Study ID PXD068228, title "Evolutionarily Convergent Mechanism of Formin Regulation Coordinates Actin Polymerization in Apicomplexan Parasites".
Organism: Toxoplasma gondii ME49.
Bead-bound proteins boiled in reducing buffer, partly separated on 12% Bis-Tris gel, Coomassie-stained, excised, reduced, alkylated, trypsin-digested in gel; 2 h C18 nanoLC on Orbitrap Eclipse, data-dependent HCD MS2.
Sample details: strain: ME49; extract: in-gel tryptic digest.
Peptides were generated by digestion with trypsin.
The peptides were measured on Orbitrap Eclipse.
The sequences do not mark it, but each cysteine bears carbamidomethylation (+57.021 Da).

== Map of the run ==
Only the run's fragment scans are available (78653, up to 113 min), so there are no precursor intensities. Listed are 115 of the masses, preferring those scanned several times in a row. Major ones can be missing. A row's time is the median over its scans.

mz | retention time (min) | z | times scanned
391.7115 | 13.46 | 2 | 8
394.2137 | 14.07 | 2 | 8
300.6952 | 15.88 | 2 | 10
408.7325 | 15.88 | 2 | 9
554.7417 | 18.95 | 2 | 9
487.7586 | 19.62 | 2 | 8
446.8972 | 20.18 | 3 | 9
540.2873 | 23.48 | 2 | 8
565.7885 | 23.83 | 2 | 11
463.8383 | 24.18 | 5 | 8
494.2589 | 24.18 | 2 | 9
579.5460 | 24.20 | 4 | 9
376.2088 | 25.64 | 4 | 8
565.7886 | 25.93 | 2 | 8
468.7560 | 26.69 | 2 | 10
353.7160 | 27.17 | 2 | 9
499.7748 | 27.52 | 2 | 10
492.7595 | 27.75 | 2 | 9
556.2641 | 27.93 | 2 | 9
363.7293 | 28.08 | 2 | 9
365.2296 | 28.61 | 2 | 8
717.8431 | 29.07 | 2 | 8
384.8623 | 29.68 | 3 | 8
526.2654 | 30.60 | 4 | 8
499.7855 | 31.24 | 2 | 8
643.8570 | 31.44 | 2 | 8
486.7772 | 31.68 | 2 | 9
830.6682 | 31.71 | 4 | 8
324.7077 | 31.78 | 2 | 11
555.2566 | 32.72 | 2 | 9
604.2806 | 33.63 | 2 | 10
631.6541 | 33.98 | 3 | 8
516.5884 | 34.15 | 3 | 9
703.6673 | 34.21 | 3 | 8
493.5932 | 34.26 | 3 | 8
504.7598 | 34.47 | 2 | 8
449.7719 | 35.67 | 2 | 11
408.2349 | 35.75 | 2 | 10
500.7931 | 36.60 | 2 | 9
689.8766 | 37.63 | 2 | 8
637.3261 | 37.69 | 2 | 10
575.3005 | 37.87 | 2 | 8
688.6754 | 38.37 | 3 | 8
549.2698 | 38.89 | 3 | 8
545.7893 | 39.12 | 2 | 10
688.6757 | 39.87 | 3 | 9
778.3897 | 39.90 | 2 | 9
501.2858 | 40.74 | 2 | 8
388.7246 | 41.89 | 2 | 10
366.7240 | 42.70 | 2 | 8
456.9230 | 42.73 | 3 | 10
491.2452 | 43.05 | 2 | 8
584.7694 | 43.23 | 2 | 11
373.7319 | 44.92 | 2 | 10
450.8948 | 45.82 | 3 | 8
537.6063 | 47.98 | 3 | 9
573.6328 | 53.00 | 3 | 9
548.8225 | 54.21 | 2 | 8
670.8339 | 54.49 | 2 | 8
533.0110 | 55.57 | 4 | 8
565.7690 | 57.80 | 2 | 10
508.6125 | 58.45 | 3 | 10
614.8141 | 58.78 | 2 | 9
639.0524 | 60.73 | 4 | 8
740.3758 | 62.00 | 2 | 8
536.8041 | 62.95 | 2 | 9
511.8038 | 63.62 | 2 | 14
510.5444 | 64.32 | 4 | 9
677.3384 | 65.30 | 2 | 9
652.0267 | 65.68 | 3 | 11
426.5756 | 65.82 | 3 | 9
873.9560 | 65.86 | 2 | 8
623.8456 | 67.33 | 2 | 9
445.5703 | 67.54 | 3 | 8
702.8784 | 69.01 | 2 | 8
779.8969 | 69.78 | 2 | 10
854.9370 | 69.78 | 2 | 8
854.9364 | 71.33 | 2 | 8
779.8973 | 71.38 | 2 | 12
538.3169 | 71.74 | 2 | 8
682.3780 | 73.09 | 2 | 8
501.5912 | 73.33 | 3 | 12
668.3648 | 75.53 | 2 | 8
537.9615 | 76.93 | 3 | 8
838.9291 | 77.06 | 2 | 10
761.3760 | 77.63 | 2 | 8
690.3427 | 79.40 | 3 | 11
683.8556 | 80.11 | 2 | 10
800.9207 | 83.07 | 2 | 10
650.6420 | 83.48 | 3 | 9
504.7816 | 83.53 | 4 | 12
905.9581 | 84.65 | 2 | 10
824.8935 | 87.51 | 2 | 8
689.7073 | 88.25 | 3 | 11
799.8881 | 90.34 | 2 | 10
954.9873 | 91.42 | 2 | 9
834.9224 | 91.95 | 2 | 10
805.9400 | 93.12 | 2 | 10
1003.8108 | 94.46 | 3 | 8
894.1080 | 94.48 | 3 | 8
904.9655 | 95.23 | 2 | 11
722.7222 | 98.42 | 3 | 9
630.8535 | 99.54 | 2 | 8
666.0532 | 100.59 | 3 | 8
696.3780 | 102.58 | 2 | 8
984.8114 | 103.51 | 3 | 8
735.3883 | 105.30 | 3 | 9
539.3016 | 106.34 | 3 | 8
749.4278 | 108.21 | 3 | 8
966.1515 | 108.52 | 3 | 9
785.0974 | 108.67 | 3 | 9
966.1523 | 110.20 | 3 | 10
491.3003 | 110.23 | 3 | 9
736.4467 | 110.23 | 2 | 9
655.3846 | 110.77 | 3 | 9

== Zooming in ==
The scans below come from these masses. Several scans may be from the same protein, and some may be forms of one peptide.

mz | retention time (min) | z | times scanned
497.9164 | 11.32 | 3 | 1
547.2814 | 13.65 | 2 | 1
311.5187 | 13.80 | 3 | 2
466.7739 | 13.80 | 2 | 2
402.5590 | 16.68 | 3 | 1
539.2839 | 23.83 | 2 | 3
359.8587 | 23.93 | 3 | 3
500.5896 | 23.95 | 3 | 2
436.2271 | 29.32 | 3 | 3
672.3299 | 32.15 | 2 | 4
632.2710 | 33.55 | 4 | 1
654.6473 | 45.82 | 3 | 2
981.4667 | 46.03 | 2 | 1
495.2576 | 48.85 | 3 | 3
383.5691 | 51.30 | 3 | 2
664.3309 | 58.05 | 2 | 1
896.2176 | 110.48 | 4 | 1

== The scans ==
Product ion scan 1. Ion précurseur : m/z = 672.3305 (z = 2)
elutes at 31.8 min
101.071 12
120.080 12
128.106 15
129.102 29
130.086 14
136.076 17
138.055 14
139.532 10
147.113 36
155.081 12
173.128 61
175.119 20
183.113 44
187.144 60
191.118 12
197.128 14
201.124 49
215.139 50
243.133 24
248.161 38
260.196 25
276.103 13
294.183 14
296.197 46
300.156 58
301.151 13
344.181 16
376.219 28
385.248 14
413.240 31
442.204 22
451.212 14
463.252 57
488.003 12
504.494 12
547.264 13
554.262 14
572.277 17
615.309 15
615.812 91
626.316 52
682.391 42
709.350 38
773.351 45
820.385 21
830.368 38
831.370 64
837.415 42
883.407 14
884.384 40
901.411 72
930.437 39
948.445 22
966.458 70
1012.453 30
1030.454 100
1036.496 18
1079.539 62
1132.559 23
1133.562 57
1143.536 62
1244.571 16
Candidates, best first:
1) VTLEQM[+15.9949]YSGATK, very high, 99%
Source protein: DnaJ family chaperone, putative (TGME49_311240, A0A125YKU4)
Fragment ions: imm. Q at 101.071 | y_1-H2O at 129.102 | y_1-NH3 at 130.086 | imm. Y at 136.076 | y_1 at 147.113 | a_2 at 173.128 | b_2-H2O at 183.113 | int. TL-CO at 187.144 | int. TL-H2O at 197.128 | b_2 at 201.124 | int. TL at 215.139 | int. LE at 243.133 | y_2 at 248.161 | int. QM[+15.9949] at 276.103 | b_3-H2O at 296.197 | int. TLE at 344.181 | y_4 at 376.219 | y_8-H2O²⁺ at 442.204 | y_8²⁺ at 451.212 | y_5 at 463.252 | y_10²⁺ at 572.277 | y_6 at 626.316 | y_7-CH4SO at 709.350 | y_7 at 773.351 | y_8-CH4SO at 837.415 | y_8-H2O at 883.407 | y_8-NH3 at 884.384 | y_8 at 901.411 | y_9-CH4SO at 966.458 | y_9 at 1030.454 | y_10-CH4SO at 1079.539 | y_10 at 1143.536

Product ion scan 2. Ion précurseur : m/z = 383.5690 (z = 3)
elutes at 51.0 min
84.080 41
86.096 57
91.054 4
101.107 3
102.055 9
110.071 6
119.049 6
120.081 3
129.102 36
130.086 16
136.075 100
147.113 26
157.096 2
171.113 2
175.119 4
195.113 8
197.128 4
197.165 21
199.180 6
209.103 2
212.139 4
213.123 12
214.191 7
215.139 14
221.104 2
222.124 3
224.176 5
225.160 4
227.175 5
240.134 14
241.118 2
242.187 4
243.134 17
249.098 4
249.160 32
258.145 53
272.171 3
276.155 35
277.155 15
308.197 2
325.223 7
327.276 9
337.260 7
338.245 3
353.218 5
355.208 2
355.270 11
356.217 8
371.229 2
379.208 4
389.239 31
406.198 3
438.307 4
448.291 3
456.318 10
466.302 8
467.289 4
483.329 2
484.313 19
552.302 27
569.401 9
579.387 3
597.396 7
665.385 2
Candidates, best first:
1) KILEIYIEK, very high, 99%
Source protein: DnaJ family chaperone, putative (TGME49_311240, A0A125YKU4)
Fragment ions: imm. K-NH3 at 84.080 | imm. L/I at 86.096 | a_1 at 101.107 | imm. E at 102.055 | y_1-H2O at 129.102 | y_1-NH3 at 130.086 | imm. Y at 136.075 | y_1 at 147.113 | int. IL-CO at 199.180 | a_2 at 214.191 | int. LE-CO at 215.139 | b_2-H2O at 224.176 | b_2-NH3 at 225.160 | int. IL at 227.175 | b_2 at 242.187 | int. LE at 243.134 | int. IY-CO at 249.160 | y_2-H2O at 258.145 | y_2 at 276.155 | int. IY at 277.155 | a_3 at 327.276 | b_3-H2O at 337.260 | b_3-NH3 at 338.245 | b_3 at 355.270 | int. ILE at 356.217 | y_3-H2O at 371.229 | y_3 at 389.239 | int. EIY at 406.198 | a_4 at 456.318 | b_4-H2O at 466.302 | b_4-NH3 at 467.289 | b_4 at 484.313 | y_4 at 552.302 | a_5 at 569.401 | b_5-H2O at 579.387 | b_5 at 597.396 | y_5 at 665.385

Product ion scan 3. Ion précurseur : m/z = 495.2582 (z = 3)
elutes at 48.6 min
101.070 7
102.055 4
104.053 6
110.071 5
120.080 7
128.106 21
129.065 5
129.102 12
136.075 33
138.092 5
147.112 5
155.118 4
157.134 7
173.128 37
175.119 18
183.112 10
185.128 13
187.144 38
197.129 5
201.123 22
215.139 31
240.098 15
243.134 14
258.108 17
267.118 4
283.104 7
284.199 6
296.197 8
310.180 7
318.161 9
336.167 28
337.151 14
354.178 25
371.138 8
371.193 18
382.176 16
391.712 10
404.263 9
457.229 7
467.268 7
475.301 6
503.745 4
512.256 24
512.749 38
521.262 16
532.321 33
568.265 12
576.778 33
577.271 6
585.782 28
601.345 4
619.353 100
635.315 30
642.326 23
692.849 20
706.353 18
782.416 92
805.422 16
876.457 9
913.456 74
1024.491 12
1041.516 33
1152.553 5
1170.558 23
Relative to scan 1, this peptide measures about 140.11 Da heavier. The peaks in common include scan 1's b_2. Shifted by that mass, divided by the ion's charge: that scan's y_7 to 913.456 (y_8 here), y_8 to 1041.516 (y_9 here), y_8²⁺ to 521.262 (y_9²⁺ here), y_9 to 1170.558 (y_10 here), y_10²⁺ to 642.326 (y_11²⁺ here).
Candidates, best first:
1) VTLEQMYSGATKR, very high, 99%
Source protein: DnaJ family chaperone, putative (TGME49_311240, A0A125YKU4)
Fragment ions: imm. Q at 101.070 | imm. E at 102.055 | imm. M at 104.053 | int. GA at 129.065 | imm. Y at 136.075 | a_2 at 173.128 | y_1 at 175.119 | b_2-H2O at 183.112 | int. TL-CO at 187.144 | int. TL-H2O at 197.129 | b_2 at 201.123 | int. TL at 215.139 | int. EQ-H2O at 240.098 | int. LE at 243.134 | int. EQ at 258.108 | b_3-H2O at 296.197 | y_6²⁺ at 310.180 | int. LEQ at 371.193 | y_7²⁺ at 391.712 | y_3 at 404.263 | y_8²⁺ at 457.229 | y_4 at 475.301 | y_9-H2O²⁺ at 512.256 | y_9-NH3²⁺ at 512.749 | y_9²⁺ at 521.262 | y_5 at 532.321 | y_10-H2O²⁺ at 576.778 | y_10-NH3²⁺ at 577.271 | y_10²⁺ at 585.782 | y_6-H2O at 601.345 | y_6 at 619.353 | y_11²⁺ at 642.326 | y_12²⁺ at 692.849 | y_7 at 782.416 | y_8 at 913.456 | y_9-NH3 at 1024.491 | y_9 at 1041.516 | y_10-H2O at 1152.553 | y_10 at 1170.558

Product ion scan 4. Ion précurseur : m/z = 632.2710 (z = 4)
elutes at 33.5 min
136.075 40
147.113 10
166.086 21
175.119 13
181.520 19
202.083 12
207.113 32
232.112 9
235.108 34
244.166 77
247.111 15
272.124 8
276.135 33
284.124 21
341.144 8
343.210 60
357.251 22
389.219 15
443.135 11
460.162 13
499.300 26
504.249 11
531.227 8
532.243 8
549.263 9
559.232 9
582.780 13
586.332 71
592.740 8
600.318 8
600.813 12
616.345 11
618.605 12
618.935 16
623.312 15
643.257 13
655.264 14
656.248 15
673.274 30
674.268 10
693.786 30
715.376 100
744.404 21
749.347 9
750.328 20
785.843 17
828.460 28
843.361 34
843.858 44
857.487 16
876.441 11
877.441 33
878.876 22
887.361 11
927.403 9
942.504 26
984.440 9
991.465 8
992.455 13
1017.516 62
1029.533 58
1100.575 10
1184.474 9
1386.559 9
Candidates, best first:
1) QCNGVGGPADALTTCHDCDGHGVK, very high, 99%
Source protein: DnaJ family chaperone, putative (TGME49_311240, A0A125YKU4)
Fragment ions: y_1 at 147.113 | int. PAD at 284.124 | b_4-NH3 at 443.135 | b_4 at 460.162 | b_5 at 559.232 | y_10²⁺ at 592.740 | y_17³⁺ at 618.605 | y_17³⁺ isotope at 618.935 | y_11²⁺ at 643.257 | b_7-H2O at 655.264 | b_7-NH3 at 656.248 | b_7 at 673.274 | y_12²⁺ at 693.786 | y_13²⁺ at 750.328 | y_14²⁺ at 785.843 | y_15²⁺ at 843.361 | y_15²⁺ isotope at 843.858 | y_16²⁺ at 878.876 | y_8 at 887.361 | y_17²⁺ at 927.403 | y_10 at 1184.474 | y_12 at 1386.559

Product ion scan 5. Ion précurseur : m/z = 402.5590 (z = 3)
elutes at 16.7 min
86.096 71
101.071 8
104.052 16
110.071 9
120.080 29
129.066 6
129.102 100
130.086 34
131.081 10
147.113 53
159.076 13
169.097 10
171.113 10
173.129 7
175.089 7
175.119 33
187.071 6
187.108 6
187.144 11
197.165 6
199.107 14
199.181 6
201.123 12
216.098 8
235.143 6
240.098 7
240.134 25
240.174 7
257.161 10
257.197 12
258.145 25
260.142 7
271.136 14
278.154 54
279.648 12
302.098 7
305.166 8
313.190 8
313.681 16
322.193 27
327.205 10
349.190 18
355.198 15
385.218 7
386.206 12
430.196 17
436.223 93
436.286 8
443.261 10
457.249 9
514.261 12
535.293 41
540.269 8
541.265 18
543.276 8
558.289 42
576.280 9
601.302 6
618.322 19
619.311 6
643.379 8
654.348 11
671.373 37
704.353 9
Candidates, best first:
1) KKGEDIVSAMK, very high, 99%
Source protein: DnaJ family chaperone, putative (TGME49_311240, A0A125YKU4)
Fragment ions: imm. L/I at 86.096 | imm. M at 104.052 | b_2²⁺ at 129.102 | y_1-NH3 at 130.086 | int. SA-CO at 131.081 | y_1 at 147.113 | int. SA at 159.076 | int. VS-H2O at 169.097 | int. GE at 187.071 | int. VS at 187.108 | int. VSA-H2O at 240.134 | b_2-NH3 at 240.174 | b_2 at 257.197 | int. VSA at 258.145 | y_2-H2O at 260.142 | b_5-NH3²⁺ at 271.136 | y_2 at 278.154 | b_5²⁺ at 279.648 | int. GED at 302.098 | y_3 at 349.190 | int. KGED at 430.196 | y_4 at 436.223 | b_4 at 443.261 | y_5 at 535.293 | b_5-NH3 at 541.265 | b_5 at 558.289 | a_6 at 643.379 | b_6-NH3 at 654.348 | b_6 at 671.373

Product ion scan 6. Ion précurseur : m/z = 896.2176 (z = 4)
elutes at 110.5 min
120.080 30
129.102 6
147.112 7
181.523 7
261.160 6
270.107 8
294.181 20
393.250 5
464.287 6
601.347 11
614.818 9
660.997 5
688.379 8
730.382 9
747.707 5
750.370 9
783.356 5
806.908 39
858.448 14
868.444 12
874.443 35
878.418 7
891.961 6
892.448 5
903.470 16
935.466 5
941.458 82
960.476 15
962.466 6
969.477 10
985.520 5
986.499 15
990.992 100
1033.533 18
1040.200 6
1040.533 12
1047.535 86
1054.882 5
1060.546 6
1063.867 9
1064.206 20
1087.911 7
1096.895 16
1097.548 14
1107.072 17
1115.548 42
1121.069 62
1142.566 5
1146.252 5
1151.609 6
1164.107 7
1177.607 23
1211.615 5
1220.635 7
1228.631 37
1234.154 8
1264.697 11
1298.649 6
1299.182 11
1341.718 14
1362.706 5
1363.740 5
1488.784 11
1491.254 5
Candidates, best first:
1) VIFRGDADERPNEIPGDVIFILEQQEHAVFK, very high, 99%
Source protein: DnaJ family chaperone, putative (TGME49_311240, A0A125YKU4)
Fragment ions: imm. F at 120.080 | y_1-H2O at 129.102 | y_1 at 147.112 | int. IF at 261.160 | int. PGD at 270.107 | y_2 at 294.181 | y_3 at 393.250 | y_4 at 464.287 | y_5 at 601.347 | y_10²⁺ at 614.818 | b_18³⁺ at 660.997 | b_6 at 688.379 | y_6 at 730.382 | b_20³⁺ at 747.707 | b_13²⁺ at 750.370 | b_14²⁺ at 806.908 | y_7 at 858.448 | b_8 at 874.443 | parent-NH3⁴⁺ at 891.961 | y_23³⁺ at 903.470 | b_17²⁺ at 941.458 | y_8-NH3 at 969.477 | y_17²⁺ at 985.520 | y_8 at 986.499 | b_18²⁺ at 990.992 | b_27³⁺ at 1040.200 | b_27³⁺ isotope at 1040.533 | b_19²⁺ at 1047.535 | b_28³⁺ at 1063.867 | b_28³⁺ isotope at 1064.206 | b_29³⁺ at 1096.895 | y_9-H2O at 1097.548 | y_9 at 1115.548 | b_20²⁺ at 1121.069 | b_10-NH3 at 1142.566 | b_21²⁺ at 1177.607 | y_10-NH3 at 1211.615 | y_10 at 1228.631 | b_22²⁺ at 1234.154 | y_11 at 1341.718 | b_24²⁺ at 1362.706 | y_12 at 1488.784 | b_26²⁺ at 1491.254

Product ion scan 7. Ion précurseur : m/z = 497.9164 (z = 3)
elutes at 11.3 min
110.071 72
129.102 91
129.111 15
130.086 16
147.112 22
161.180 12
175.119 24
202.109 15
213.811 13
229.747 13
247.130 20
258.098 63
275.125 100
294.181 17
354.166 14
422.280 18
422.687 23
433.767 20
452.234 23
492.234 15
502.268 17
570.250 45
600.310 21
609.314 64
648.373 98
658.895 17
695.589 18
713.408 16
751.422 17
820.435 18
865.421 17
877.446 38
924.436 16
Candidates, best first:
1) HHPDKGGDPEKFK, very high, 99%
Source protein: DnaJ family chaperone, putative (TGME49_311240, A0A125YKU4)
Fragment ions: imm. H at 110.071 | y_1-H2O at 129.102 | y_1-NH3 at 130.086 | y_1 at 147.112 | a_2 at 247.130 | b_2 at 275.125 | y_2 at 294.181 | b_3-H2O at 354.166 | y_3 at 422.280 | b_8²⁺ at 422.687 | y_12³⁺ at 452.234 | parent-NH3³⁺ at 492.234 | int. PEKF at 502.268 | int. PDKGGD at 570.250 | y_11-H2O²⁺ at 600.310 | y_11²⁺ at 609.314 | y_5 at 648.373 | y_7 at 820.435 | y_8 at 877.446

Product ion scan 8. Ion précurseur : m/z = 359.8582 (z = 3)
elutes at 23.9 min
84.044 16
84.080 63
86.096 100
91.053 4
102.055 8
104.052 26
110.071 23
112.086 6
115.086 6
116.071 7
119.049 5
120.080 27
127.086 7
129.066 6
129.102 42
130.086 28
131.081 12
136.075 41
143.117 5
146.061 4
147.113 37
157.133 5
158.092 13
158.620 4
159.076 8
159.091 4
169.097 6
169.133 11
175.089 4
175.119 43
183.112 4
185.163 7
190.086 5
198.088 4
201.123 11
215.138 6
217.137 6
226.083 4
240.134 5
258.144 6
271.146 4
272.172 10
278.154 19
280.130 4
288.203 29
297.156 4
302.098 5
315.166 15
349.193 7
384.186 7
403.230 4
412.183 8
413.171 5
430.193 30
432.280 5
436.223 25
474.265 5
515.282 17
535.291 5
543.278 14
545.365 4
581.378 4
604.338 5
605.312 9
Relative to scan 5, the neutral mass is about 128.10 Da lighter. The peaks in common include that scan's y_1, y_2, y_3, y_4 and y_5. Shifted by that mass: that scan's b_4 to 315.166 (b_3 here), b_5 to 430.193 (b_4 here), b_6 to 543.278 (b_5 here).
Candidates, best first:
1) KGEDIVSAMK, very high, 99%
Source protein: DnaJ family chaperone, putative (TGME49_311240, A0A125YKU4)
Fragment ions: imm. E-H2O at 84.044 | imm. K-NH3 at 84.080 | imm. L/I at 86.096 | imm. E at 102.055 | imm. M at 104.052 | y_1-H2O at 129.102 | y_1-NH3 at 130.086 | y_1 at 147.113 | b_2-NH3 at 169.097 | int. VSA-H2O at 240.134 | int. VSA at 258.144 | y_2 at 278.154 | b_3-H2O at 297.156 | int. GED at 302.098 | b_3 at 315.166 | y_3 at 349.193 | b_4-H2O at 412.183 | b_4-NH3 at 413.171 | b_4 at 430.193 | y_4 at 436.223 | a_5 at 515.282 | y_5 at 535.291 | b_5 at 543.278

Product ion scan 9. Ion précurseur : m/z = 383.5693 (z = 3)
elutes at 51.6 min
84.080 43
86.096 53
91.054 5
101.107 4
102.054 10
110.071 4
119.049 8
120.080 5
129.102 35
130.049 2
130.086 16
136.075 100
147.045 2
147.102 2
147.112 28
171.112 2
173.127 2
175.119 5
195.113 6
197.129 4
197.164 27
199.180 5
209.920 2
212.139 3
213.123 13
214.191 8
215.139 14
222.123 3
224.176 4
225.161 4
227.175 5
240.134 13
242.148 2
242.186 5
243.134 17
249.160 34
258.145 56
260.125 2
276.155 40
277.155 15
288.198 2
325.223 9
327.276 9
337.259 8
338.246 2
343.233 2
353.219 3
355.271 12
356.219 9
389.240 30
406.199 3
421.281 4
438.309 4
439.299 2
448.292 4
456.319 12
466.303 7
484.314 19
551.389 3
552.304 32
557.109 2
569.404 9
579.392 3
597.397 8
Same precursor as scan 2. Shared peaks include that scan's b_2, b_3, b_4, b_5, y_1, y_2, y_3 and y_4.
Candidates, best first:
1) KILEIYIEK, very high, 99%
Source protein: DnaJ family chaperone, putative (TGME49_311240, A0A125YKU4)
Fragment ions: imm. K-NH3 at 84.080 | imm. L/I at 86.096 | a_1 at 101.107 | imm. E at 102.054 | y_1-H2O at 129.102 | y_1-NH3 at 130.086 | imm. Y at 136.075 | y_1 at 147.112 | int. IL-CO at 199.180 | a_2 at 214.191 | int. LE-CO at 215.139 | b_2-H2O at 224.176 | b_2-NH3 at 225.161 | int. IL at 227.175 | b_2 at 242.186 | int. LE at 243.134 | int. IY-CO at 249.160 | y_2-H2O at 258.145 | y_2 at 276.155 | int. IY at 277.155 | a_3 at 327.276 | b_3-H2O at 337.259 | b_3-NH3 at 338.246 | b_3 at 355.271 | int. ILE at 356.219 | y_3 at 389.240 | int. EIY at 406.199 | a_4 at 456.319 | b_4-H2O at 466.303 | b_4 at 484.314 | y_4 at 552.304 | a_5 at 569.404 | b_5-H2O at 579.392 | b_5 at 597.397

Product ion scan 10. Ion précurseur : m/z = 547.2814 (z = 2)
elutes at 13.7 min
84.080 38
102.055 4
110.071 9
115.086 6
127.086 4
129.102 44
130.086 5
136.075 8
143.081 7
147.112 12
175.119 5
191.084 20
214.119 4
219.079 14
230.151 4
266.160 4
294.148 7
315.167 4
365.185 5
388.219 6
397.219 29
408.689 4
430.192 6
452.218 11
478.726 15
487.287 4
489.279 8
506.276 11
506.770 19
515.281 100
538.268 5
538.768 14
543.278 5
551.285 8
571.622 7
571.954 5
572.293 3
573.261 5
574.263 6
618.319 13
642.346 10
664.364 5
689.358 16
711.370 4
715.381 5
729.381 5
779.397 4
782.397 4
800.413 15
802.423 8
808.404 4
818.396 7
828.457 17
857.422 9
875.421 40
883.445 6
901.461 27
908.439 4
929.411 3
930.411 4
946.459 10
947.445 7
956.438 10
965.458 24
Against scan 8, this peptide measures about 16.00 Da heavier. Recurring here: scan 8's b_3, b_4, b_5 and y_1. Shifted by that mass: that scan's y_2 to 294.148, y_3 to 365.185, y_4 to 452.218, y_5 to 551.285.
Candidates, best first:
1) KGEDIVSAM[+15.9949]K, very high, 99%
Source protein: DnaJ family chaperone, putative (TGME49_311240, A0A125YKU4)
Fragment ions: imm. K-NH3 at 84.080 | imm. E at 102.055 | y_1-H2O at 129.102 | y_1-NH3 at 130.086 | y_1 at 147.112 | y_2-CH4SO at 230.151 | y_2 at 294.148 | b_3 at 315.167 | y_3 at 365.185 | y_4-CH4SO at 388.219 | b_4 at 430.192 | y_4 at 452.218 | y_5-CH4SO at 487.287 | a_5 at 515.281 | parent-NH3²⁺ at 538.768 | b_5 at 543.278 | y_5 at 551.285 | b_6 at 642.346 | y_6 at 664.364 | b_7-H2O at 711.370 | b_7 at 729.381 | y_7 at 779.397 | b_8-H2O at 782.397 | b_8 at 800.413 | b_9-CH4SO at 883.445 | y_9-CH4SO at 901.461 | y_8 at 908.439 | b_9 at 947.445 | y_9 at 965.458
Likely also present: M[+15.9949]AGEAESNLR, charge 2, m/z 547.25; its peaks: y_1 at 175.119 | b_2 at 219.079 | y_4 at 489.279 | y_5 at 618.319 | y_6 at 689.358 | y_7 at 818.396 | y_8 at 875.421 | y_9 at 946.459

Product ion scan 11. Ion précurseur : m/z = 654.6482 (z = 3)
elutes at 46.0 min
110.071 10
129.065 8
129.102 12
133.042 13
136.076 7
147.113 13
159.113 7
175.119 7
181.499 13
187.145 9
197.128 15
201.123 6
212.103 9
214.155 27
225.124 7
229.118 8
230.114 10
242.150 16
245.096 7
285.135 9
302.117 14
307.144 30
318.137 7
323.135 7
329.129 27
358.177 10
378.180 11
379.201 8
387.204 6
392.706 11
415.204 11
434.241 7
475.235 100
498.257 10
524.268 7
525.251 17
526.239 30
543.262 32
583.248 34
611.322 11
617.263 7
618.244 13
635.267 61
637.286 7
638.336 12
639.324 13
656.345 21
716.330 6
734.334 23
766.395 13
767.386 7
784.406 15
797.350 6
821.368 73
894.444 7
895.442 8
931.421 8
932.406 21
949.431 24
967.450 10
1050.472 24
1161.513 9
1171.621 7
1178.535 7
Candidates, best first:
1) QIGPM[+15.9949]IQQTQSVCPACK, very high, 99%
Source protein: DnaJ family chaperone, putative (TGME49_311240, A0A125YKU4)
Fragment ions: y_1-H2O at 129.102 | imm. C(cam) at 133.042 | y_1 at 147.113 | int. QT-H2O at 212.103 | a_2 at 214.155 | b_2-NH3 at 225.124 | int. QT at 230.114 | b_2 at 242.150 | int. PM[+15.9949] at 245.096 | int. GPM[+15.9949] at 302.117 | y_2 at 307.144 | y_5²⁺ at 318.137 | int. CPA at 329.129 | y_3 at 378.180 | b_4-NH3 at 379.201 | int. IGPM[+15.9949] at 415.204 | y_4 at 475.235 | b_5-H2O at 525.251 | b_5-NH3 at 526.239 | b_5 at 543.262 | y_5-NH3 at 618.244 | y_5 at 635.267 | b_6-H2O at 638.336 | b_6-NH3 at 639.324 | b_6 at 656.345 | y_6 at 734.334 | b_7-H2O at 766.395 | b_7-NH3 at 767.386 | b_7 at 784.406 | y_7 at 821.368 | b_8-H2O at 894.444 | b_8-NH3 at 895.442 | y_8-H2O at 931.421 | y_8-NH3 at 932.406 | y_8 at 949.431 | y_9 at 1050.472 | y_10-NH3 at 1161.513 | y_10 at 1178.535

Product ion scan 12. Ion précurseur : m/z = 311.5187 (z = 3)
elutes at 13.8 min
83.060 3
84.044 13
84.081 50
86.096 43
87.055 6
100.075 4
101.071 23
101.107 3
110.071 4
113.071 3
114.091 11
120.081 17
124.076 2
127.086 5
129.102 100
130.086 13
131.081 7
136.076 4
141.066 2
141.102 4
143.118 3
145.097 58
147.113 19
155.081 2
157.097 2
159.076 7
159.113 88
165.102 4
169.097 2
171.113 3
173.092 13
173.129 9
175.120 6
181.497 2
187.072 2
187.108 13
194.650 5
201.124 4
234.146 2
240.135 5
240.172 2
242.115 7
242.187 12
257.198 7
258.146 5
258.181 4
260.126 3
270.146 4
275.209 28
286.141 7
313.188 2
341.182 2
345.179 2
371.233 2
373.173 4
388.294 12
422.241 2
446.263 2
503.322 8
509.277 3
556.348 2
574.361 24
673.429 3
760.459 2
Candidates, best first:
1) TASVADIKK, very high, 99%
Source protein: DnaJ family chaperone, putative (TGME49_311240, A0A125YKU4)
Fragment ions: imm. K-NH3 at 84.081 | imm. L/I at 86.096 | imm. K at 101.107 | y_1-H2O at 129.102 | y_1-NH3 at 130.086 | a_2 at 145.097 | y_1 at 147.113 | b_2-H2O at 155.081 | b_2 at 173.092 | y_3²⁺ at 194.650 | int. ASV-H2O at 240.135 | b_3-H2O at 242.115 | y_2-H2O at 257.198 | int. ASV at 258.146 | y_2-NH3 at 258.181 | b_3 at 260.126 | y_2 at 275.209 | int. VAD at 286.141 | b_4-H2O at 341.182 | int. SVAD at 373.173 | y_3 at 388.294 | y_4 at 503.322 | y_5-H2O at 556.348 | y_5 at 574.361 | y_6 at 673.429 | y_7 at 760.459

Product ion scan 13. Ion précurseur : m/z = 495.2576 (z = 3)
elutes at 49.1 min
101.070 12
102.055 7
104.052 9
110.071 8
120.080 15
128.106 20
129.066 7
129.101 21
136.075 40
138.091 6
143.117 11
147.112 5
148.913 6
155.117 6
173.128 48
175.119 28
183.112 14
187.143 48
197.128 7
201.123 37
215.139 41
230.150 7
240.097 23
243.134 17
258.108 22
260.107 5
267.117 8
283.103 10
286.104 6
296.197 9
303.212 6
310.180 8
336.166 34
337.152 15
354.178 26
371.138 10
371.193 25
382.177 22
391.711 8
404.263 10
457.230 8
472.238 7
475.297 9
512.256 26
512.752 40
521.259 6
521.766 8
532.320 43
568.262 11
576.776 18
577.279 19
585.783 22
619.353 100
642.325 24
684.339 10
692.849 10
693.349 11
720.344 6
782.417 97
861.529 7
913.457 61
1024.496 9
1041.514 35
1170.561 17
Same precursor as scan 3. Recurring here: that scan's y_8, y_8²⁺, y_9, y_9²⁺, y_10, y_10²⁺, y_11²⁺ and y_12²⁺.
Candidates, best first:
1) VTLEQMYSGATKR, very high, 99%
Source protein: DnaJ family chaperone, putative (TGME49_311240, A0A125YKU4)
Fragment ions: imm. Q at 101.070 | imm. E at 102.055 | imm. M at 104.052 | int. GA at 129.066 | imm. Y at 136.075 | a_2 at 173.128 | y_1 at 175.119 | b_2-H2O at 183.112 | int. TL-CO at 187.143 | int. TL-H2O at 197.128 | b_2 at 201.123 | int. TL at 215.139 | int. TK at 230.150 | int. EQ-H2O at 240.097 | int. LE at 243.134 | int. EQ at 258.108 | int. QM at 260.107 | b_3-H2O at 296.197 | y_2 at 303.212 | y_6²⁺ at 310.180 | int. LEQ at 371.193 | y_7²⁺ at 391.711 | y_3 at 404.263 | y_8²⁺ at 457.230 | int. TLEQ at 472.238 | y_4 at 475.297 | y_9-H2O²⁺ at 512.256 | y_9-NH3²⁺ at 512.752 | y_9²⁺ at 521.259 | y_5 at 532.320 | y_10-H2O²⁺ at 576.776 | y_10-H2O²⁺ isotope at 577.279 | y_10²⁺ at 585.783 | y_6 at 619.353 | y_11²⁺ at 642.325 | b_6-H2O at 684.339 | y_12²⁺ at 692.849 | y_12²⁺ isotope at 693.349 | y_7 at 782.417 | y_8 at 913.457 | y_9-NH3 at 1024.496 | y_9 at 1041.514 | y_10 at 1170.561

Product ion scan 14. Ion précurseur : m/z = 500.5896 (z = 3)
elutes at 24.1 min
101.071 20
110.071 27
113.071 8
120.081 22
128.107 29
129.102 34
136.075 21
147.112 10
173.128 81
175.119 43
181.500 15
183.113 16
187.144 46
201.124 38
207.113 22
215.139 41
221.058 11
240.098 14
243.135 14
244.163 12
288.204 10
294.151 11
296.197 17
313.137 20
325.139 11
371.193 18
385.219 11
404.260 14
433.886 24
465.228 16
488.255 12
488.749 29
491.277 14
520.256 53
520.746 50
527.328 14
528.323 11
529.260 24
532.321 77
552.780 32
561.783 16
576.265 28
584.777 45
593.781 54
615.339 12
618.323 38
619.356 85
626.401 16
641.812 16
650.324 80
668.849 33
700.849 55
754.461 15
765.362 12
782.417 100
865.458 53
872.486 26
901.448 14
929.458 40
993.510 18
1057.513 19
Compared with scan 3, the neutral mass is about 15.99 Da heavier. The peaks in common include scan 3's b_2, y_1, y_3, y_5, y_6 and y_7. Moved by the same mass, divided by the ion's charge: that scan's y_8 to 929.458, y_8²⁺ to 465.228, y_9 to 1057.513, y_9²⁺ to 529.260, y_10²⁺ to 593.781.
Candidates, best first:
1) VTLEQM[+15.9949]YSGATKR, very high, 99%
Source protein: DnaJ family chaperone, putative (TGME49_311240, A0A125YKU4)
Fragment ions: imm. Q at 101.071 | imm. Y at 136.075 | a_2 at 173.128 | y_1 at 175.119 | b_2-H2O at 183.113 | int. TL-CO at 187.144 | b_2 at 201.124 | int. TL at 215.139 | int. LE at 243.135 | b_3-H2O at 296.197 | int. LEQ at 371.193 | y_3 at 404.260 | y_11³⁺ at 433.886 | y_8²⁺ at 465.228 | y_9-H2O²⁺ at 520.256 | y_9-NH3²⁺ at 520.746 | y_9²⁺ at 529.260 | y_5 at 532.321 | y_10-CH4SO²⁺ at 561.783 | y_10-H2O²⁺ at 584.777 | y_10²⁺ at 593.781 | y_11-CH4SO²⁺ at 618.323 | y_6 at 619.356 | y_11-NH3²⁺ at 641.812 | y_11²⁺ at 650.324 | y_12-CH4SO²⁺ at 668.849 | y_12²⁺ at 700.849 | y_7 at 782.417 | y_8-CH4SO at 865.458 | y_8 at 929.458 | y_9-CH4SO at 993.510 | y_9 at 1057.513

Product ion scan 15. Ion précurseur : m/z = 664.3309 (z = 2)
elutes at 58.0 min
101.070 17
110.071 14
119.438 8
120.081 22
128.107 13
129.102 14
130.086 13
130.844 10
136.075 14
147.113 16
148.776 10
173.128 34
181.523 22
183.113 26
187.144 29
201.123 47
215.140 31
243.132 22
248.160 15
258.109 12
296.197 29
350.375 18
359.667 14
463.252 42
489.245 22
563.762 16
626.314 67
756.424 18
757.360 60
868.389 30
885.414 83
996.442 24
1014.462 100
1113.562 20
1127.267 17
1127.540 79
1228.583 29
Relative to scan 1, this peptide measures about 16.00 Da lighter. The peaks in common include scan 1's b_2, y_1, y_2, y_5 and y_6. Moved by the same mass: scan 1's y_7 to 757.360, y_8 to 885.414, y_9 to 1014.462, y_10 to 1127.540.
Candidates, best first:
1) VTLEQMYSGATK, very high, 99%
Source protein: DnaJ family chaperone, putative (TGME49_311240, A0A125YKU4)
Fragment ions: imm. Q at 101.070 | y_1-H2O at 129.102 | y_1-NH3 at 130.086 | imm. Y at 136.075 | y_1 at 147.113 | a_2 at 173.128 | b_2-H2O at 183.113 | int. TL-CO at 187.144 | b_2 at 201.123 | int. TL at 215.140 | int. LE at 243.132 | y_2 at 248.160 | int. EQ at 258.109 | b_3-H2O at 296.197 | y_5 at 463.252 | y_6 at 626.314 | y_7 at 757.360 | y_8-NH3 at 868.389 | y_8 at 885.414 | y_9-H2O at 996.442 | y_9 at 1014.462 | y_10 at 1127.540 | y_11 at 1228.583

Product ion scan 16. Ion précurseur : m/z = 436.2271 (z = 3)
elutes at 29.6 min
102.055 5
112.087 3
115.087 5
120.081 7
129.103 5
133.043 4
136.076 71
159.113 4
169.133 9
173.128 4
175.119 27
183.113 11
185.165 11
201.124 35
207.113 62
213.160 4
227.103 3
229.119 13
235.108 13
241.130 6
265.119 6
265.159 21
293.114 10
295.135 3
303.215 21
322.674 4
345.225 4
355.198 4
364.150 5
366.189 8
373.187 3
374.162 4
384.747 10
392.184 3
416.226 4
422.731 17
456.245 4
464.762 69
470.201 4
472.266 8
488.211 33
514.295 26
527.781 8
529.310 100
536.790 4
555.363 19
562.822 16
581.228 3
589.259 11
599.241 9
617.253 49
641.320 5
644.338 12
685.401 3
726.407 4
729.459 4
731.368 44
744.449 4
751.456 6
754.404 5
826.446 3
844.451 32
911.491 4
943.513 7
Candidates, best first:
1) AYEVLSDPEKR, very high, 99%
Source protein: DnaJ family chaperone, putative (TGME49_311240, A0A125YKU4)
Fragment ions: imm. E at 102.055 | imm. R-NH3 at 112.087 | imm. Y at 136.076 | int. LS-CO at 173.128 | y_1 at 175.119 | int. LS-H2O at 183.113 | int. VL-CO at 185.165 | int. LS at 201.124 | a_2 at 207.113 | int. VL at 213.160 | int. PE at 227.103 | int. EV at 229.119 | b_2 at 235.108 | int. YE-CO at 265.119 | y_4²⁺ at 265.159 | int. YE at 293.114 | y_2 at 303.215 | y_5²⁺ at 322.674 | int. PEK at 355.198 | b_3 at 364.150 | y_6²⁺ at 366.189 | int. YEV at 392.184 | y_7²⁺ at 422.731 | y_8²⁺ at 472.266 | y_9-H2O²⁺ at 527.781 | y_4 at 529.310 | y_9²⁺ at 536.790 | y_5 at 644.338 | y_6 at 731.368 | y_7-H2O at 826.446 | y_7 at 844.451 | y_8 at 943.513

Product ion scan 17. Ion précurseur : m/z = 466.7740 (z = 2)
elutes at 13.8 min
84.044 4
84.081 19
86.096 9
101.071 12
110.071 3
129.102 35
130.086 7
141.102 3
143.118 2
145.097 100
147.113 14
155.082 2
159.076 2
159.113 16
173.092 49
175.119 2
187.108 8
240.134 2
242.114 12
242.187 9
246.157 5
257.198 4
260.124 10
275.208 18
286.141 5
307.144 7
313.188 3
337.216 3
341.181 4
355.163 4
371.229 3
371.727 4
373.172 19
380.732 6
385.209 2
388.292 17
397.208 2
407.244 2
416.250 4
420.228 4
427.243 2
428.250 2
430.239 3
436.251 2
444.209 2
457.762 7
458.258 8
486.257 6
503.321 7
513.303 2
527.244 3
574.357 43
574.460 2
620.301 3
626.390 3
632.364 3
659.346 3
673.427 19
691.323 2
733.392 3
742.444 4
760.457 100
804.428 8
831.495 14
Same neutral mass as scan 12, in a different charge state and at about the same time. Recurring here: scan 12's b_3, y_1, y_2, y_3, y_4, y_5, y_6 and y_7.
Candidates, best first:
1) TASVADIKK, very high, 99%
Source protein: DnaJ family chaperone, putative (TGME49_311240, A0A125YKU4)
Fragment ions: imm. K-NH3 at 84.081 | imm. L/I at 86.096 | y_1-H2O at 129.102 | y_1-NH3 at 130.086 | a_2 at 145.097 | y_1 at 147.113 | b_2-H2O at 155.082 | int. AS at 159.076 | int. SV-CO at 159.113 | b_2 at 173.092 | int. SV at 187.108 | b_3-H2O at 242.114 | int. IK at 242.187 | y_2-H2O at 257.198 | b_3 at 260.124 | y_2 at 275.208 | int. VAD at 286.141 | y_6²⁺ at 337.216 | b_4-H2O at 341.181 | y_7-H2O²⁺ at 371.727 | int. SVAD at 373.172 | y_7²⁺ at 380.732 | b_8-NH3²⁺ at 385.209 | y_3 at 388.292 | y_8-H2O²⁺ at 407.244 | y_8²⁺ at 416.250 | int. ADIK at 428.250 | parent-NH3²⁺ at 458.258 | y_4 at 503.321 | b_6-H2O at 527.244 | y_5 at 574.357 | y_6 at 673.427 | y_7-H2O at 742.444 | y_7 at 760.457 | y_8 at 831.495
Likely also present: KGEVVICK, charge 2, m/z 466.77; its peaks: y_2 at 307.144 | y_3 at 420.228 | b_5 at 513.303 | b_6 at 626.390 | y_7 at 804.428

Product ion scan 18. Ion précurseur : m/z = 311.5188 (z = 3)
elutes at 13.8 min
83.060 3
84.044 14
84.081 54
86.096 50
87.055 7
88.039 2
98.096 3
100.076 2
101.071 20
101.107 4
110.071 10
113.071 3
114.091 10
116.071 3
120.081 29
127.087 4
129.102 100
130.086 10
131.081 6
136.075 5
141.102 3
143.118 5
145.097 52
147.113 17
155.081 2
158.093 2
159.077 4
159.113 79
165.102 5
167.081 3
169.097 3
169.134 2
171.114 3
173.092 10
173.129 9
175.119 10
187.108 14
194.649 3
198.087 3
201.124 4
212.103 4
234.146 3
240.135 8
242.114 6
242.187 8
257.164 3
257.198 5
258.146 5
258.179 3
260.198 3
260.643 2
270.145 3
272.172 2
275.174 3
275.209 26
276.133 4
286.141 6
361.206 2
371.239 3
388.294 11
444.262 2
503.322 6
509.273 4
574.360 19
The same precursor as scan 12 and at about the same time. Shared peaks include that scan's b_2, y_1, y_2, y_3, y_3²⁺, y_4 and y_5.
Candidates, best first:
1) TASVADIKK, very high, 99%
Source protein: DnaJ family chaperone, putative (TGME49_311240, A0A125YKU4)
Fragment ions: imm. K-NH3 at 84.081 | imm. L/I at 86.096 | imm. D at 88.039 | imm. K at 101.107 | y_1-H2O at 129.102 | y_1-NH3 at 130.086 | a_2 at 145.097 | y_1 at 147.113 | b_2-H2O at 155.081 | b_2 at 173.092 | y_3²⁺ at 194.649 | int. ASV-H2O at 240.135 | b_3-H2O at 242.114 | y_2-H2O at 257.198 | int. ASV at 258.146 | y_2-NH3 at 258.179 | y_2 at 275.209 | int. VAD at 286.141 | y_3 at 388.294 | y_4 at 503.322 | y_5 at 574.360

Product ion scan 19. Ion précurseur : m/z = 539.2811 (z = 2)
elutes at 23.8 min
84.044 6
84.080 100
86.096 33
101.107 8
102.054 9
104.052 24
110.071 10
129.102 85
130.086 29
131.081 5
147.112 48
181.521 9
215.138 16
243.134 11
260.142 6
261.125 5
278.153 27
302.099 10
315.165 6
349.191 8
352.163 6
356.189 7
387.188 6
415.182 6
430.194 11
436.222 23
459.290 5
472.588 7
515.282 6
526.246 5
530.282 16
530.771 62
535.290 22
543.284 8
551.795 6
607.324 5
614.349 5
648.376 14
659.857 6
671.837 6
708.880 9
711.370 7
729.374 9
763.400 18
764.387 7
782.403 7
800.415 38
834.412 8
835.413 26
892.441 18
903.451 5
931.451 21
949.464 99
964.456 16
The same neutral mass as scan 8, at another charge and at about the same time. Shared peaks include scan 8's b_3, b_4, b_5, y_1, y_2, y_3, y_4 and y_5.
Candidates, best first:
1) KGEDIVSAMK, high, 90%
Source protein: DnaJ family chaperone, putative (TGME49_311240, A0A125YKU4)
Fragment ions: imm. E-H2O at 84.044 | imm. K-NH3 at 84.080 | imm. L/I at 86.096 | a_1 at 101.107 | imm. E at 102.054 | imm. M at 104.052 | y_1-H2O at 129.102 | y_1-NH3 at 130.086 | y_1 at 147.112 | y_2-H2O at 260.142 | y_2-NH3 at 261.125 | y_2 at 278.153 | int. GED at 302.099 | b_3 at 315.165 | y_3 at 349.191 | b_7-H2O²⁺ at 356.189 | int. GEDI at 415.182 | b_4 at 430.194 | y_4 at 436.222 | a_5 at 515.282 | b_5-NH3 at 526.246 | parent-H2O²⁺ at 530.282 | parent-NH3²⁺ at 530.771 | y_5 at 535.290 | b_5 at 543.284 | y_6 at 648.376 | b_7-H2O at 711.370 | b_7 at 729.374 | y_7 at 763.400 | b_8-H2O at 782.403 | b_8 at 800.415 | y_8 at 892.441 | b_9 at 931.451 | y_9 at 949.464

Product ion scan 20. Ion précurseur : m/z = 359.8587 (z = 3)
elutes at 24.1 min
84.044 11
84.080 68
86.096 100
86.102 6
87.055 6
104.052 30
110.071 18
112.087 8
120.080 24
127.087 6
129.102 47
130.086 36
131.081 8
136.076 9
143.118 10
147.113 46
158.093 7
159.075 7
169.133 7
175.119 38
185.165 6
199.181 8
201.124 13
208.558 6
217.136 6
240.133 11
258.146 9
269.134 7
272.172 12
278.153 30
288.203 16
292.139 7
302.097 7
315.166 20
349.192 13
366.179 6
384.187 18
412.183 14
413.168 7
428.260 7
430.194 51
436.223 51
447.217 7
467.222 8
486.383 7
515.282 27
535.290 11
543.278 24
The same precursor as scan 8 and at about the same time. Shared peaks include that scan's b_3, b_4, b_5, y_1, y_2, y_3, y_4 and y_5.
Candidates, best first:
1) KGEDIVSAMK, very high, 99%
Source protein: DnaJ family chaperone, putative (TGME49_311240, A0A125YKU4)
Fragment ions: imm. E-H2O at 84.044 | imm. K-NH3 at 84.080 | imm. L/I at 86.096 | imm. M at 104.052 | y_1-H2O at 129.102 | y_1-NH3 at 130.086 | int. SA-CO at 131.081 | y_1 at 147.113 | int. SA at 159.075 | int. VSA-H2O at 240.133 | int. VSA at 258.146 | y_2 at 278.153 | int. GED at 302.097 | b_3 at 315.166 | y_3 at 349.192 | b_4-H2O at 412.183 | b_4-NH3 at 413.168 | b_4 at 430.194 | y_4 at 436.223 | a_5 at 515.282 | y_5 at 535.290 | b_5 at 543.278

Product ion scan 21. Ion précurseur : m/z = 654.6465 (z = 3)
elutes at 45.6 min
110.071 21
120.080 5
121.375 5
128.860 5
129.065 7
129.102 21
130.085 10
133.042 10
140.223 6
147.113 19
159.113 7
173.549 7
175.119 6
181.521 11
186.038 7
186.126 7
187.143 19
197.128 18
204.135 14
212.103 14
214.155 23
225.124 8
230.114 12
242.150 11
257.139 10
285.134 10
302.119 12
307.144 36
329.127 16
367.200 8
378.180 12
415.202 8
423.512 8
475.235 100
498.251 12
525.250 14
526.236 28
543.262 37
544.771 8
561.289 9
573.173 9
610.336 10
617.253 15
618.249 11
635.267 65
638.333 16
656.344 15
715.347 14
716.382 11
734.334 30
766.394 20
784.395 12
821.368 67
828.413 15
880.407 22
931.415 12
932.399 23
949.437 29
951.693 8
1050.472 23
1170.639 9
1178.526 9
The same precursor as scan 11 and at about the same time. Shared peaks include scan 11's y_3, y_4, y_5, y_6, y_7, y_8, y_9 and y_10.
Candidates, best first:
1) QIGPM[+15.9949]IQQTQSVCPACK, very high, 99%
Source protein: DnaJ family chaperone, putative (TGME49_311240, A0A125YKU4)
Fragment ions: y_1-H2O at 129.102 | y_1-NH3 at 130.085 | imm. C(cam) at 133.042 | y_1 at 147.113 | int. QT-H2O at 212.103 | a_2 at 214.155 | b_2-NH3 at 225.124 | int. QT at 230.114 | b_2 at 242.150 | int. GPM[+15.9949] at 302.119 | y_2 at 307.144 | int. CPA at 329.127 | y_3 at 378.180 | int. IGPM[+15.9949] at 415.202 | y_4 at 475.235 | b_5-H2O at 525.250 | b_5-NH3 at 526.236 | b_5 at 543.262 | y_5 at 635.267 | b_6-H2O at 638.333 | b_6 at 656.344 | int. PM[+15.9949]IQQT at 715.347 | y_6 at 734.334 | b_7-H2O at 766.394 | b_7 at 784.395 | y_7 at 821.368 | y_8-H2O at 931.415 | y_8-NH3 at 932.399 | y_8 at 949.437 | y_9 at 1050.472 | y_10 at 1178.526

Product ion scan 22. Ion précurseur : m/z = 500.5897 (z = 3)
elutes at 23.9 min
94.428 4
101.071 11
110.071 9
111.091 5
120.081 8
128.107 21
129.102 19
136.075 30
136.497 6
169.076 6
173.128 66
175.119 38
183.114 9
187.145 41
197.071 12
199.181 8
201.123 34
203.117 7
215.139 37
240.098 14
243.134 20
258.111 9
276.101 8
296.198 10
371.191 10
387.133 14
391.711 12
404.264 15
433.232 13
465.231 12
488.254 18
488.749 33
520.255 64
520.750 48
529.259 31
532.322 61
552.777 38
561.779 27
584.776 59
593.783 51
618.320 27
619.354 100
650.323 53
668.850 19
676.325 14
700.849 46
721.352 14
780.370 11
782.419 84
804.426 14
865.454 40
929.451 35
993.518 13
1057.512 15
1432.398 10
Same precursor as scan 14 and at about the same time. The peaks in common include that scan's y_7, y_8, y_8²⁺, y_9, y_9²⁺, y_10²⁺, y_11²⁺ and y_12²⁺.
Candidates, best first:
1) VTLEQM[+15.9949]YSGATKR, very high, 99%
Source protein: DnaJ family chaperone, putative (TGME49_311240, A0A125YKU4)
Fragment ions: imm. Q at 101.071 | imm. Y at 136.075 | a_2 at 173.128 | y_1 at 175.119 | b_2-H2O at 183.114 | int. TL-CO at 187.145 | b_2 at 201.123 | int. TL at 215.139 | int. EQ-H2O at 240.098 | int. LE at 243.134 | int. EQ at 258.111 | int. QM[+15.9949] at 276.101 | b_3-H2O at 296.198 | int. LEQ at 371.191 | y_7²⁺ at 391.711 | y_3 at 404.264 | y_8-CH4SO²⁺ at 433.232 | y_8²⁺ at 465.231 | y_9-H2O²⁺ at 520.255 | y_9-NH3²⁺ at 520.750 | y_9²⁺ at 529.259 | y_5 at 532.322 | y_10-CH4SO²⁺ at 561.779 | y_10-H2O²⁺ at 584.776 | y_10²⁺ at 593.783 | y_11-CH4SO²⁺ at 618.320 | y_6 at 619.354 | y_11²⁺ at 650.323 | y_12-CH4SO²⁺ at 668.850 | y_12²⁺ at 700.849 | y_7 at 782.419 | y_8-CH4SO at 865.454 | y_8 at 929.451 | y_9-CH4SO at 993.518 | y_9 at 1057.512

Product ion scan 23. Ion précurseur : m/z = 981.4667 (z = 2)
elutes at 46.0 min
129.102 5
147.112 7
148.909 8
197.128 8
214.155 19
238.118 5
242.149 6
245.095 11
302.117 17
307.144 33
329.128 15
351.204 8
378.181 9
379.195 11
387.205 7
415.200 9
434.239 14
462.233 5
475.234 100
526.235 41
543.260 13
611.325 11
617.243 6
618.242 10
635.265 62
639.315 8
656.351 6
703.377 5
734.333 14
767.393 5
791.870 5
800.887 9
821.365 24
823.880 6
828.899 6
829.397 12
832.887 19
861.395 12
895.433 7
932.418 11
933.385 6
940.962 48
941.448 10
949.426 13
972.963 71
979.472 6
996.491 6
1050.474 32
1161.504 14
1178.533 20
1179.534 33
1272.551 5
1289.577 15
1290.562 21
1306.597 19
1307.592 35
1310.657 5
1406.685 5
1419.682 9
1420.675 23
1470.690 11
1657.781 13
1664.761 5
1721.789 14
Same neutral mass as scan 21, in a different charge state and at about the same time. Shared peaks include that scan's y_3, y_4, y_5, y_6, y_7, y_8, y_9 and y_10.
Candidates, best first:
1) QIGPM[+15.9949]IQQTQSVCPACK, very high, 99%
Source protein: DnaJ family chaperone, putative (TGME49_311240, A0A125YKU4)
Fragment ions: y_1-H2O at 129.102 | y_1 at 147.112 | a_2 at 214.155 | b_2 at 242.149 | int. PM[+15.9949] at 245.095 | int. GPM[+15.9949] at 302.117 | y_2 at 307.144 | int. CPA at 329.128 | y_3 at 378.181 | b_4-NH3 at 379.195 | int. IGPM[+15.9949] at 415.200 | y_4 at 475.234 | b_5-NH3 at 526.235 | b_5 at 543.260 | y_5-NH3 at 618.242 | y_5 at 635.265 | b_6-NH3 at 639.315 | b_6 at 656.351 | y_6 at 734.333 | y_7 at 821.365 | y_14-NH3²⁺ at 823.880 | b_8-NH3 at 895.433 | y_8 at 949.426 | parent-NH3²⁺ at 972.963 | b_9-NH3 at 996.491 | y_9 at 1050.474 | y_10-NH3 at 1161.504 | y_10 at 1178.533 | y_11 at 1306.597 | y_12 at 1419.682

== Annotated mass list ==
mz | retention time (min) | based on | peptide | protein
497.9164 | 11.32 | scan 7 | HHPDKGGDPEKFK | DnaJ family chaperone, putative (A0A125YKU4)
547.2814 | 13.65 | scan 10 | KGEDIVSAM[+15.9949]K | DnaJ family chaperone, putative (A0A125YKU4)
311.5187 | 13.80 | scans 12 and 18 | TASVADIKK | DnaJ family chaperone, putative (A0A125YKU4)
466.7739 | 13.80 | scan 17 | TASVADIKK | DnaJ family chaperone, putative (A0A125YKU4)
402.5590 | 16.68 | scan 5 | KKGEDIVSAMK | DnaJ family chaperone, putative (A0A125YKU4)
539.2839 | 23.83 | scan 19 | KGEDIVSAMK | DnaJ family chaperone, putative (A0A125YKU4)
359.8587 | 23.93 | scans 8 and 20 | KGEDIVSAMK | DnaJ family chaperone, putative (A0A125YKU4)
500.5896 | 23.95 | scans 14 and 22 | VTLEQM[+15.9949]YSGATKR | DnaJ family chaperone, putative (A0A125YKU4)
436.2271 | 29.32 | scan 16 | AYEVLSDPEKR | DnaJ family chaperone, putative (A0A125YKU4)
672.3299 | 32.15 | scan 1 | VTLEQM[+15.9949]YSGATK | DnaJ family chaperone, putative (A0A125YKU4)
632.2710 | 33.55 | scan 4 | QCNGVGGPADALTTCHDCDGHGVK | DnaJ family chaperone, putative (A0A125YKU4)
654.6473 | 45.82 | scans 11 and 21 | QIGPM[+15.9949]IQQTQSVCPACK | DnaJ family chaperone, putative (A0A125YKU4)
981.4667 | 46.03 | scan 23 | QIGPM[+15.9949]IQQTQSVCPACK | DnaJ family chaperone, putative (A0A125YKU4)
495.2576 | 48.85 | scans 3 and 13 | VTLEQMYSGATKR | DnaJ family chaperone, putative (A0A125YKU4)
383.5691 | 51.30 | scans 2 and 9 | KILEIYIEK | DnaJ family chaperone, putative (A0A125YKU4)
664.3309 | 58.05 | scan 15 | VTLEQMYSGATK | DnaJ family chaperone, putative (A0A125YKU4)
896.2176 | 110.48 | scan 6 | VIFRGDADERPNEIPGDVIFILEQQEHAVFK | DnaJ family chaperone, putative (A0A125YKU4)

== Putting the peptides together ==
- Scans 1, 2, 3, 4, 5, 6, 7, 8, 9, 10, 11, 12, 13, 14, 15, 16, 17, 18, 19, 20, 21, 22 and 23: 11 peptides of DnaJ family chaperone, putative (TGME49_311240, A0A125YKU4). These scans cover residues 39-47, 56-68, 73-83, 124-147, 158-181, 186-202, 227-235 and 243-273 of its 426 residues.